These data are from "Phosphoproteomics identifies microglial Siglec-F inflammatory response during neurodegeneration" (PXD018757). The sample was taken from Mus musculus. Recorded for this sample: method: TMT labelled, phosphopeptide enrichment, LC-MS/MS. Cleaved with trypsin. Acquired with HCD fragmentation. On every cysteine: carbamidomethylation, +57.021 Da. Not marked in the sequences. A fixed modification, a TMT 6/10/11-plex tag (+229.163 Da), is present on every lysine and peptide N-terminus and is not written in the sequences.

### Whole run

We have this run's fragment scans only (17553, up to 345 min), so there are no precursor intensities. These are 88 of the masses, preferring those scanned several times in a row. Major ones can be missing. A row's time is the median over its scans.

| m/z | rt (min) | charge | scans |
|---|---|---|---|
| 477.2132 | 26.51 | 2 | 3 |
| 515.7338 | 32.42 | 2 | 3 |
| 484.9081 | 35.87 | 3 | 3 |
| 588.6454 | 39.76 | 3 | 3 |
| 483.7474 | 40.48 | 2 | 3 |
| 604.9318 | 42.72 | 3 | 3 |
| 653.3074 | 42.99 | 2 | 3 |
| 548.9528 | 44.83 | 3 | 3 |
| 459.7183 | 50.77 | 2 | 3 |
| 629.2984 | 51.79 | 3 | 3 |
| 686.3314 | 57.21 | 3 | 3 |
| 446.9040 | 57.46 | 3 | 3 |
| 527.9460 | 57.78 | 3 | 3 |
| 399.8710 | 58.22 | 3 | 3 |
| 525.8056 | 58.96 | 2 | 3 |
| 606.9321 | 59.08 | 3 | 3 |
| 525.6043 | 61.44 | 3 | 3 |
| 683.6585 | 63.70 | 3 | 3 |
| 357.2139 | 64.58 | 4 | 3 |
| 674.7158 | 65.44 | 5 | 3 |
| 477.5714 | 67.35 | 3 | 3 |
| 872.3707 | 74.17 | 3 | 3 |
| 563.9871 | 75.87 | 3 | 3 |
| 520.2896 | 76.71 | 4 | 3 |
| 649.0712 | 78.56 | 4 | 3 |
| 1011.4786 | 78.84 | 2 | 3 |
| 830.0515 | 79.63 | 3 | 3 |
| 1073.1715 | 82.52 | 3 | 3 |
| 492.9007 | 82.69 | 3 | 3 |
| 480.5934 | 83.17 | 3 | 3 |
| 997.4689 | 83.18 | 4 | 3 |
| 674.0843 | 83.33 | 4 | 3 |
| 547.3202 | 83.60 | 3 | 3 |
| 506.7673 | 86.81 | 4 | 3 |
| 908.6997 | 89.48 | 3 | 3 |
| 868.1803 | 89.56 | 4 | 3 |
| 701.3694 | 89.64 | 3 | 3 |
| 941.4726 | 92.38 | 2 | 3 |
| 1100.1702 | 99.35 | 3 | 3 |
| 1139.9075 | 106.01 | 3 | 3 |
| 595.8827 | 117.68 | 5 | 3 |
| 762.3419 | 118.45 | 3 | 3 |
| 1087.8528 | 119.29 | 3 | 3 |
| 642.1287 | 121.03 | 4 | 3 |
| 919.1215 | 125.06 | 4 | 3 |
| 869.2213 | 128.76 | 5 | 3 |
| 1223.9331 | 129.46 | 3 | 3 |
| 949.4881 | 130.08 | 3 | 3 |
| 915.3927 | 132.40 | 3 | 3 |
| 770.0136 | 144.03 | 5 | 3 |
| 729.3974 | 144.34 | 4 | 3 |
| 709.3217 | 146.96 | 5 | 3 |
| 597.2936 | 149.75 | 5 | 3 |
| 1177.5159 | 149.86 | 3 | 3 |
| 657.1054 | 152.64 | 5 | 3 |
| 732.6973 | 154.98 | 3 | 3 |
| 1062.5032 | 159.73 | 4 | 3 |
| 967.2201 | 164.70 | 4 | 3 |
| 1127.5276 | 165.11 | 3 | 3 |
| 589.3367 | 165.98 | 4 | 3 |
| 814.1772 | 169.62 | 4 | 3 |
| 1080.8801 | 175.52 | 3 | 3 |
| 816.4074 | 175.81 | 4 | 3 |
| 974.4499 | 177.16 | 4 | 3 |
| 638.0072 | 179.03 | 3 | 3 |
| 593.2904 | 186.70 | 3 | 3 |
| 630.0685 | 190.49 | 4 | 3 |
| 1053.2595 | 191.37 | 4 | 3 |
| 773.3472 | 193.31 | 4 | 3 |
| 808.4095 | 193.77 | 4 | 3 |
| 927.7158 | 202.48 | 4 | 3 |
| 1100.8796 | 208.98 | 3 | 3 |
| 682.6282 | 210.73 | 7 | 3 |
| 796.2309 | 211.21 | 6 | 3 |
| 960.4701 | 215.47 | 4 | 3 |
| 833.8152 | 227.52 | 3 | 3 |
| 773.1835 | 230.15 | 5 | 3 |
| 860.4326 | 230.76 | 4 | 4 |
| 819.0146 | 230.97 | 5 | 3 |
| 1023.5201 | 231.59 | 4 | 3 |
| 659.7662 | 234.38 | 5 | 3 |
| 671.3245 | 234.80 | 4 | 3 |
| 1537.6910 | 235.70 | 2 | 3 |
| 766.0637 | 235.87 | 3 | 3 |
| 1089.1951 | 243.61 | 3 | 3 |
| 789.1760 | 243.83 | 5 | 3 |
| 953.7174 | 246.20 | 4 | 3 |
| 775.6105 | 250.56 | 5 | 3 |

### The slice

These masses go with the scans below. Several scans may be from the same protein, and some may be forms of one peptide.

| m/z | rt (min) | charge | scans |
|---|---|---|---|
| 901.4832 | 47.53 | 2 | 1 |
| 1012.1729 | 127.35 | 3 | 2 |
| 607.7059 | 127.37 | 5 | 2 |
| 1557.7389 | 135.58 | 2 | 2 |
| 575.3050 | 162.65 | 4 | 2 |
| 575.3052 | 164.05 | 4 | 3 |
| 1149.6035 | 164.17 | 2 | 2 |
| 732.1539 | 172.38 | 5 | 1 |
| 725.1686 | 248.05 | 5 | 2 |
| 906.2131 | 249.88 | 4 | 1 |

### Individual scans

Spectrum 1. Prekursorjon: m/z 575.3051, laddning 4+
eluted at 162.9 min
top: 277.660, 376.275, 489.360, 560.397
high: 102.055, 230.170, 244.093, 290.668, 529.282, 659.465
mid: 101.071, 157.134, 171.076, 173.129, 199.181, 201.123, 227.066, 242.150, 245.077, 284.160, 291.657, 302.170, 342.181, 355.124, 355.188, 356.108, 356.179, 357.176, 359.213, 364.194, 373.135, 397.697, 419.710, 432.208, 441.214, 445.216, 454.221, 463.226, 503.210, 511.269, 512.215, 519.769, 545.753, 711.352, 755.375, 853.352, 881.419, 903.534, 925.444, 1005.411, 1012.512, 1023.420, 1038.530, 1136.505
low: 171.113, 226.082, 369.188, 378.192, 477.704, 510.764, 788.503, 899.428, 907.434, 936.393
Peak labels:
m/z 376.275: y_1
m/z 489.360: y_2
m/z 560.397: y_3
m/z 659.465: y_4
m/z 788.503: y_5
m/z 903.534: y_6
m/z 359.213: b_1
m/z 853.352: b_5
m/z 529.282: b_3-H3PO4
m/z 755.375: b_5-H3PO4
m/z 936.393: b_6-H2O
m/z 1023.420: b_7-H2O
m/z 1136.505: b_8-H2O
m/z 171.113: int VA
m/z 173.129: int SL-CO
m/z 201.123: int SL
m/z 227.066: int DE-H2O
m/z 242.150: int IQ
m/z 244.093: int QD
m/z 245.077: int DE
m/z 284.160: int TSL-H2O
m/z 302.170: int TSL
m/z 355.124: int QDE-H2O
m/z 357.176: int IQD
m/z 373.135: int QDE
m/z 101.071: imm. Q
m/z 102.055: imm. E
m/z 230.170: tag ion
Call: ETS(+79.97)PETSLIQDEVALK
Certainty: 80%
Next best: ET(+79.97)SPETSLIQDEVALK - 20%
Positional isomers that this scan does not fully resolve.
Protein: Microtubule-associated protein 2 (Map2, P20357)

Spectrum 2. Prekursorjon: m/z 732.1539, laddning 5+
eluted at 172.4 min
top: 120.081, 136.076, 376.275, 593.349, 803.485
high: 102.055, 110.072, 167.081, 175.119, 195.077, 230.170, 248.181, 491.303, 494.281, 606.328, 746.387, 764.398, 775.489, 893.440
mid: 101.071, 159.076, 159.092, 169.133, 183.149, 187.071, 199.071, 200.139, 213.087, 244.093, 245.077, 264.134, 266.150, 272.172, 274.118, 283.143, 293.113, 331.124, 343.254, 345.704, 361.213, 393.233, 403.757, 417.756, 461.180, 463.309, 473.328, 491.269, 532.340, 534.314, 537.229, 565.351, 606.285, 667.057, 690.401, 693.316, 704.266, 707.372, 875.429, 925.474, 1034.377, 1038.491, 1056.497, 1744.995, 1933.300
Peak labels:
m/z 376.275: y_1
m/z 491.303: y_2
m/z 606.328: y_3
m/z 707.372: y_4
m/z 764.398: y_5
m/z 893.440: y_6
m/z 1056.497: y_7
m/z 393.233: b_1
m/z 494.281: b_2
m/z 593.349: b_3
m/z 690.401: b_4
m/z 803.485: b_5
m/z 746.387: y_5-H2O
m/z 875.429: y_6-H2O
m/z 1038.491: y_7-H2O
m/z 565.351: a_3
m/z 775.489: a_5
m/z 159.076: int GT
m/z 187.071: int GE
m/z 244.093: int QD
m/z 293.113: int YE
m/z 331.124: int QDS
m/z 461.180: int PS(+79.97)PV
m/z 704.266: int PS(+79.97)PVQD
m/z 101.071: imm. Q
m/z 102.055: imm. E
m/z 120.081: imm. F
m/z 136.076: imm. Y
m/z 230.170: tag ion
Call: YTVPLPS(+79.97)PVQDSENLSGESGSFYEGTDDK
Certainty: 85%
Protein: Microtubule-associated protein 2 (Map2, P20357)

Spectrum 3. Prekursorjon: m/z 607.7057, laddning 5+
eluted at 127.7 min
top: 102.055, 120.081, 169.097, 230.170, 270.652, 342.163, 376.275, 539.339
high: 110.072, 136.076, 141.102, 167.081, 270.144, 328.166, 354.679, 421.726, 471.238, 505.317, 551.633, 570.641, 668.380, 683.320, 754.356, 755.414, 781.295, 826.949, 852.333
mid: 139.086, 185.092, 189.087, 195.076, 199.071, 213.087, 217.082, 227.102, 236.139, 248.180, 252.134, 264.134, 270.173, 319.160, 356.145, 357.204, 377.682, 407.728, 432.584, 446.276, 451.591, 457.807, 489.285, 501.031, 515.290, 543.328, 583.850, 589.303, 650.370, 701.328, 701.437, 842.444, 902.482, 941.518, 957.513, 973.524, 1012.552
Peak labels:
m/z 376.275: y_1
m/z 539.339: y_2
m/z 270.173: y_2++
m/z 668.380: y_3
m/z 755.414: y_4
m/z 902.482: y_5
m/z 973.524: y_6
m/z 957.513: y_12++
m/z 781.295: b_5
m/z 852.333: b_6
m/z 650.370: y_3-H2O
m/z 471.238: b_3-H3PO4
m/z 683.320: b_5-H3PO4
m/z 754.356: b_6-H3PO4
m/z 141.102: int AP-CO
m/z 169.097: int AP
m/z 185.092: int PD-CO
m/z 189.087: int SE-CO
m/z 199.071: int SE-H2O
m/z 213.087: int PD
m/z 217.082: int SE
m/z 227.102: int PE
m/z 252.134: int PAT-H2O
m/z 270.144: int PAT
m/z 842.444: int PEKEE
m/z 941.518: int PEKEEV
m/z 102.055: imm. E
m/z 120.081: imm. F
m/z 136.076: imm. Y
m/z 230.170: tag ion
Call: DGS(+79.97)PDAPATPEKEEVAFSEYK
Certainty: 99%
Protein: Microtubule-associated protein 2 (Map2, P20357)

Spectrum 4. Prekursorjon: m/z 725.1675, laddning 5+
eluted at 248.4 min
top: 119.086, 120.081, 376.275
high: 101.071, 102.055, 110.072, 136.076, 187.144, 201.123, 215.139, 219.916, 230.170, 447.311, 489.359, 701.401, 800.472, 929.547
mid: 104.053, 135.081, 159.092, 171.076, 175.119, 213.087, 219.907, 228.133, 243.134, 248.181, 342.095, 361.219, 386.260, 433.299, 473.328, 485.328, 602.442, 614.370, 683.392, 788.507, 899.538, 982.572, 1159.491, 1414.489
Peak labels:
m/z 175.119: y_1
m/z 361.219: y_3
m/z 1159.491: y_11
m/z 386.260: b_2
m/z 485.328: b_3
m/z 614.370: b_4
m/z 701.401: b_5
m/z 800.472: b_6
m/z 899.538: b_7
m/z 683.392: b_5-H2O
m/z 982.572: b_8-H2O
m/z 101.071: imm. Q
m/z 102.055: imm. E
m/z 110.072: imm. H
m/z 120.081: imm. F
m/z 230.170: tag ion
Call: GVVESVVTIEDDFITVVQTTTDEGESGSHSVR
Certainty: 90%
Protein: Microtubule-associated protein 2 (Map2, P20357)

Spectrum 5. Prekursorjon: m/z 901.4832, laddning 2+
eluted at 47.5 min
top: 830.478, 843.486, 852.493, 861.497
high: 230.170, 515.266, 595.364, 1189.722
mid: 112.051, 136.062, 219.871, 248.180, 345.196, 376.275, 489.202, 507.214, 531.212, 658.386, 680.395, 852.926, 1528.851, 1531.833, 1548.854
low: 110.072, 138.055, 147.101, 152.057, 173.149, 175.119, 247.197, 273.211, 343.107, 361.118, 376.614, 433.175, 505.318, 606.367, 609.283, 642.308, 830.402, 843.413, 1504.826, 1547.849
Peak labels:
m/z 376.275: y_1
m/z 505.318: y_2
m/z 606.367: y_3
m/z 1189.722: y_6
m/z 595.364: y_6++
m/z 345.196: b_1
m/z 680.395: y_8-H3PO4++
m/z 515.266: b_3-H3PO4
m/z 852.493: precursor-H3PO4++
m/z 230.170: tag ion
Call: DTS(+79.97)PEKTEK
Certainty: 90%
Next best: DT(+79.97)SPEKTEK - 5%
Positional isomers that this scan does not fully resolve.
Protein: Microtubule-associated protein 2 (Map2, P20357)

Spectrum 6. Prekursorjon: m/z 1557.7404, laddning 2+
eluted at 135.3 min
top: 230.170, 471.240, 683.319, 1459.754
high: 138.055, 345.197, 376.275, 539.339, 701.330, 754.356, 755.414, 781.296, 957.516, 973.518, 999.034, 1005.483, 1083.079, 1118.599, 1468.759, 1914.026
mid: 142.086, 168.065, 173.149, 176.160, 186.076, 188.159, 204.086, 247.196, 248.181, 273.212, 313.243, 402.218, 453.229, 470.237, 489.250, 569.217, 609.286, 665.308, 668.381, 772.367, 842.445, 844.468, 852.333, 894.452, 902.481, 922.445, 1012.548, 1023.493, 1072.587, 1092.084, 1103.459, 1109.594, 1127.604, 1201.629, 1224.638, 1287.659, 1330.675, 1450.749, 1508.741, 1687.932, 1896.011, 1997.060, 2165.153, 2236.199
Against scan 3, this peptide measures about 79.97 Da heavier. Recurring here: scan 3's b_6, y_1, y_2, y_3, y_4, y_5, y_6 and y_12++.
Peak labels:
m/z 376.275: y_1
m/z 539.339: y_2
m/z 668.381: y_3
m/z 755.414: y_4
m/z 902.481: y_5
m/z 973.518: y_6
m/z 1072.587: y_7
m/z 1201.629: y_8
m/z 1330.675: y_9
m/z 1687.932: y_10
m/z 844.468: y_10++
m/z 1914.026: y_12
m/z 957.516: y_12++
m/z 345.197: b_1
m/z 402.218: b_2
m/z 569.217: b_3
m/z 781.296: b_5
m/z 852.333: b_6
m/z 1896.011: y_12-H2O
m/z 1997.060: y_13-H3PO4
m/z 999.034: y_13-H3PO4++
m/z 2165.153: y_15-H3PO4
m/z 1083.079: y_15-H3PO4++
m/z 2236.199: y_16-H3PO4
m/z 1118.599: y_16-H3PO4++
m/z 1224.638: y_18-H3PO4++
m/z 471.240: b_3-H3PO4
m/z 683.319: b_5-H3PO4
m/z 754.356: b_6-H3PO4
m/z 922.445: b_8-H3PO4
m/z 1103.459: b_9-H3PO4
m/z 1508.741: precursor-H3PO4++
m/z 842.445: int PEKEE
m/z 230.170: tag ion
Call: DGS(+79.97)PDAPAT(+79.97)PEKEEVAFSEYK
Certainty: 99%
Protein: Microtubule-associated protein 2 (Map2, P20357)

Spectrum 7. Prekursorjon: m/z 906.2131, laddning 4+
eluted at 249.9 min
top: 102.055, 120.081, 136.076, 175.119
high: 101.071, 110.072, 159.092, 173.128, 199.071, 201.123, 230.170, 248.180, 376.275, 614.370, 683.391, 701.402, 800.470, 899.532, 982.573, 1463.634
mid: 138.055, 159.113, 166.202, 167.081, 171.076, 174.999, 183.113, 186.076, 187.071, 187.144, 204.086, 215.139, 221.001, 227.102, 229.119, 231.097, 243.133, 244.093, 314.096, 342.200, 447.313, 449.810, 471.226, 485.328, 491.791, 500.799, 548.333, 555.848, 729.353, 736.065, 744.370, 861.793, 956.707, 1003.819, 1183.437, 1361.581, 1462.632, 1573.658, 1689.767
The same neutral mass as scan 4, in a different charge state, but 2 min later. Shared peaks include scan 4's b_3, b_4, b_5, b_6, b_7 and y_1.
Peak labels:
m/z 175.119: y_1
m/z 1361.581: y_13
m/z 1462.632: y_14
m/z 1689.767: y_16
m/z 485.328: b_3
m/z 614.370: b_4
m/z 701.402: b_5
m/z 800.470: b_6
m/z 899.532: b_7
m/z 1573.658: y_15-NH3
m/z 683.391: b_5-H2O
m/z 982.573: b_8-H2O
m/z 101.071: imm. Q
m/z 102.055: imm. E
m/z 110.072: imm. H
m/z 120.081: imm. F
m/z 230.170: tag ion
Call: GVVESVVTIEDDFITVVQTTTDEGESGSHSVR
Certainty: 90%
Protein: Microtubule-associated protein 2 (Map2, P20357)

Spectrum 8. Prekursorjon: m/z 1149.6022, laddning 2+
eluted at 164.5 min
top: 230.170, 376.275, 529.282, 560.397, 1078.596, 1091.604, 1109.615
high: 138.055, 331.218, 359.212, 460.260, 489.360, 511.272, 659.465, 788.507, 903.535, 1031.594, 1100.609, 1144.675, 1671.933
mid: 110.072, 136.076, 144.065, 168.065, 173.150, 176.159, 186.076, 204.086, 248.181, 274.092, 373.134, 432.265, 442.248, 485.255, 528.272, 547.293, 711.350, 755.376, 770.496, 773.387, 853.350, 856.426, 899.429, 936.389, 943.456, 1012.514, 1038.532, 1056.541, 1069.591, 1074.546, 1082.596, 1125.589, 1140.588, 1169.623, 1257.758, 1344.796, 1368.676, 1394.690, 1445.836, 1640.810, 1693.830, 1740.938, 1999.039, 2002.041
Peak labels:
m/z 376.275: y_1
m/z 489.360: y_2
m/z 560.397: y_3
m/z 659.465: y_4
m/z 788.507: y_5
m/z 903.535: y_6
m/z 1031.594: y_7
m/z 1144.675: y_8
m/z 1257.758: y_9
m/z 1344.796: y_10
m/z 1445.836: y_11
m/z 1671.933: y_13
m/z 359.212: b_1
m/z 460.260: b_2
m/z 853.350: b_5
m/z 770.496: y_5-H2O
m/z 442.248: b_2-H2O
m/z 529.282: b_3-H3PO4
m/z 755.376: b_5-H3PO4
m/z 856.426: b_6-H3PO4
m/z 936.389: b_6-H2O
m/z 943.456: b_7-H3PO4
m/z 1056.541: b_8-H3PO4
m/z 1169.623: b_9-H3PO4
m/z 1640.810: b_13-H3PO4
m/z 331.218: a_1
m/z 432.265: a_2
m/z 1100.609: precursor-H3PO4++
m/z 1140.588: precursor-H2O++
m/z 373.134: int QDE
m/z 230.170: tag ion
Call: ETS(+79.97)PETSLIQDEVALK
Certainty: 99%
Protein: Microtubule-associated protein 2 (Map2, P20357)

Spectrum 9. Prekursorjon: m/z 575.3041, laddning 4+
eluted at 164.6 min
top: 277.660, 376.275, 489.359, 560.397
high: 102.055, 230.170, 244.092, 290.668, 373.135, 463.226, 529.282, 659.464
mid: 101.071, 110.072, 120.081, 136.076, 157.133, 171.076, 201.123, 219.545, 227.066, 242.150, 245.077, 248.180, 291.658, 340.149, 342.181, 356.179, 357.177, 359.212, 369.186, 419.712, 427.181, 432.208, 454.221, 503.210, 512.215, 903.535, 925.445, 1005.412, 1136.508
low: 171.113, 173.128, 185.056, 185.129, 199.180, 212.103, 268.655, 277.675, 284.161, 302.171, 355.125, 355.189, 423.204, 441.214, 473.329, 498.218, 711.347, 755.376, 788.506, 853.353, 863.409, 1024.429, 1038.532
Same neutral mass as scan 8, at another charge and at about the same time. Recurring here: scan 8's b_1, b_5, y_1, y_2, y_3, y_4, y_5 and y_6.
Peak labels:
m/z 376.275: y_1
m/z 489.359: y_2
m/z 560.397: y_3
m/z 659.464: y_4
m/z 788.506: y_5
m/z 903.535: y_6
m/z 359.212: b_1
m/z 853.353: b_5
m/z 529.282: b_3-H3PO4
m/z 755.376: b_5-H3PO4
m/z 1136.508: b_8-H2O
m/z 157.133: int AL-CO
m/z 171.113: int VA
m/z 173.128: int SL-CO
m/z 185.129: int AL
m/z 201.123: int SL
m/z 227.066: int DE-H2O
m/z 242.150: int IQ
m/z 244.092: int QD
m/z 245.077: int DE
m/z 284.161: int TSL-H2O
m/z 302.171: int TSL
m/z 355.125: int QDE-H2O
m/z 357.177: int IQD
m/z 373.135: int QDE
m/z 101.071: imm. Q
m/z 102.055: imm. E
m/z 230.170: tag ion
Call: ETS(+79.97)PETSLIQDEVALK
Certainty: 80%
Next best: ET(+79.97)SPETSLIQDEVALK - 20%
Positional isomers that this scan does not fully resolve.
Protein: Microtubule-associated protein 2 (Map2, P20357)

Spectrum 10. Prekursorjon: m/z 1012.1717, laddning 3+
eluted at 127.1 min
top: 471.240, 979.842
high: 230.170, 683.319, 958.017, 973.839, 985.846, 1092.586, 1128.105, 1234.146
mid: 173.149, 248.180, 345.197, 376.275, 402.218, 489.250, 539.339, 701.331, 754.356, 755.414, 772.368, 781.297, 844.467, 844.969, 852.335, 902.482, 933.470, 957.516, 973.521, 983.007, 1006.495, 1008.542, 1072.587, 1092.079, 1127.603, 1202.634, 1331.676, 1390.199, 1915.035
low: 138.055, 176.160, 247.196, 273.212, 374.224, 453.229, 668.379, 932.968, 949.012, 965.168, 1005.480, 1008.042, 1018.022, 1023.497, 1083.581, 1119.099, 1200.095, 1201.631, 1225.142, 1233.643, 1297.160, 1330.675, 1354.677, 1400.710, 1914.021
Same neutral mass as scan 3, at another charge. Recurring here: that scan's b_6, y_1, y_2, y_3, y_4, y_5, y_6 and y_12++.
Peak labels:
m/z 376.275: y_1
m/z 539.339: y_2
m/z 668.379: y_3
m/z 755.414: y_4
m/z 902.482: y_5
m/z 973.521: y_6
m/z 1072.587: y_7
m/z 1201.631: y_8
m/z 1330.675: y_9
m/z 844.467: y_10++
m/z 1914.021: y_12
m/z 957.516: y_12++
m/z 1008.042: y_13++
m/z 1092.079: y_15++
m/z 1127.603: y_16++
m/z 1233.643: y_18++
m/z 345.197: b_1
m/z 402.218: b_2
m/z 781.297: b_5
m/z 852.335: b_6
m/z 1083.581: y_15-NH3++
m/z 1119.099: y_16-NH3++
m/z 471.240: b_3-H3PO4
m/z 683.319: b_5-H3PO4
m/z 754.356: b_6-H3PO4
m/z 1023.497: b_9-H3PO4
m/z 932.968: b_14-H3PO4++
m/z 1018.022: b_16-H3PO4++
m/z 374.224: a_2
m/z 1006.495: precursor-NH3+++
m/z 230.170: tag ion
m/z 844.969: y_10++ iso1
m/z 933.470: b_14-H3PO4++ iso1
m/z 958.017: y_12++ iso1
m/z 1008.542: y_13++ iso1
m/z 1092.586: y_15++ iso1
m/z 1202.634: y_8 iso1
m/z 1331.676: y_9 iso1
m/z 1915.035: y_12 iso1
Call: DGS(+79.97)PDAPATPEKEEVAFSEYK
Certainty: 99%
Protein: Microtubule-associated protein 2 (Map2, P20357)

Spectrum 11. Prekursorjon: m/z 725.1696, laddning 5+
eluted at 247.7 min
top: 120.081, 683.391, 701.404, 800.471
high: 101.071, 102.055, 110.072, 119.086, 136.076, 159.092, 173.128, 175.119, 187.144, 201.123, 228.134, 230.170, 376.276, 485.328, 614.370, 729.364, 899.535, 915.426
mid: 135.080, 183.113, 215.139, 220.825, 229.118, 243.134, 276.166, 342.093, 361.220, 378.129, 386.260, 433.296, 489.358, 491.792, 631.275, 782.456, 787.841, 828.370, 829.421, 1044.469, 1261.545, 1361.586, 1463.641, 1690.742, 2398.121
Same precursor as scan 4. The peaks in common include scan 4's b_2, b_3, b_4, b_5, b_6, b_7, y_1 and y_3.
Peak labels:
m/z 175.119: y_1
m/z 361.220: y_3
m/z 729.364: y_7
m/z 915.426: y_9
m/z 1044.469: y_10
m/z 1361.586: y_13
m/z 386.260: b_2
m/z 485.328: b_3
m/z 614.370: b_4
m/z 701.404: b_5
m/z 800.471: b_6
m/z 899.535: b_7
m/z 683.391: b_5-H2O
m/z 782.456: b_6-H2O
m/z 173.128: int VT-CO
m/z 183.113: int VT-H2O
m/z 187.144: int TI-CO
m/z 201.123: int VT
m/z 215.139: int TI
m/z 228.134: int VQ
m/z 229.118: int VE
m/z 243.134: int IE
m/z 378.129: int DDF
m/z 101.071: imm. Q
m/z 102.055: imm. E
m/z 110.072: imm. H
m/z 120.081: imm. F
m/z 230.170: tag ion
Call: GVVESVVTIEDDFITVVQTTTDEGESGSHSVR
Certainty: 90%
Protein: Microtubule-associated protein 2 (Map2, P20357)

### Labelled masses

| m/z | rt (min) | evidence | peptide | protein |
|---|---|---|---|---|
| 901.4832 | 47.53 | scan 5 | DTS(+79.97)PEKTEK (site uncertain) | Map2 |
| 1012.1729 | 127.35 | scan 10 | DGS(+79.97)PDAPATPEKEEVAFSEYK | Map2 |
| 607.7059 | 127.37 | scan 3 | DGS(+79.97)PDAPATPEKEEVAFSEYK | Map2 |
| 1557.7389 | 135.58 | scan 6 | DGS(+79.97)PDAPAT(+79.97)PEKEEVAFSEYK | Map2 |
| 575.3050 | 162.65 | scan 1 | ETS(+79.97)PETSLIQDEVALK (site uncertain) | Map2 |
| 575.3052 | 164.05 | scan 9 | ETS(+79.97)PETSLIQDEVALK (site uncertain) | Map2 |
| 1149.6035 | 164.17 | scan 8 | ETS(+79.97)PETSLIQDEVALK | Map2 |
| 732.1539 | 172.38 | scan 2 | YTVPLPS(+79.97)PVQDSENLSGESGSFYEGTDDK | Map2 |
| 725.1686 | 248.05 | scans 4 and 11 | GVVESVVTIEDDFITVVQTTTDEGESGSHSVR | Map2 |
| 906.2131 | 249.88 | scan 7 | GVVESVVTIEDDFITVVQTTTDEGESGSHSVR | Map2 |

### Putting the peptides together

- Scans 1, 2, 3, 4, 5, 6, 7, 8, 9, 10 and 11: 5 peptides of Microtubule-associated protein 2 (Map2, P20357). These scans cover residues 877-905, 1011-1019, 1159-1174, 1285-1316 and 1350-1370 of its 1828 residues.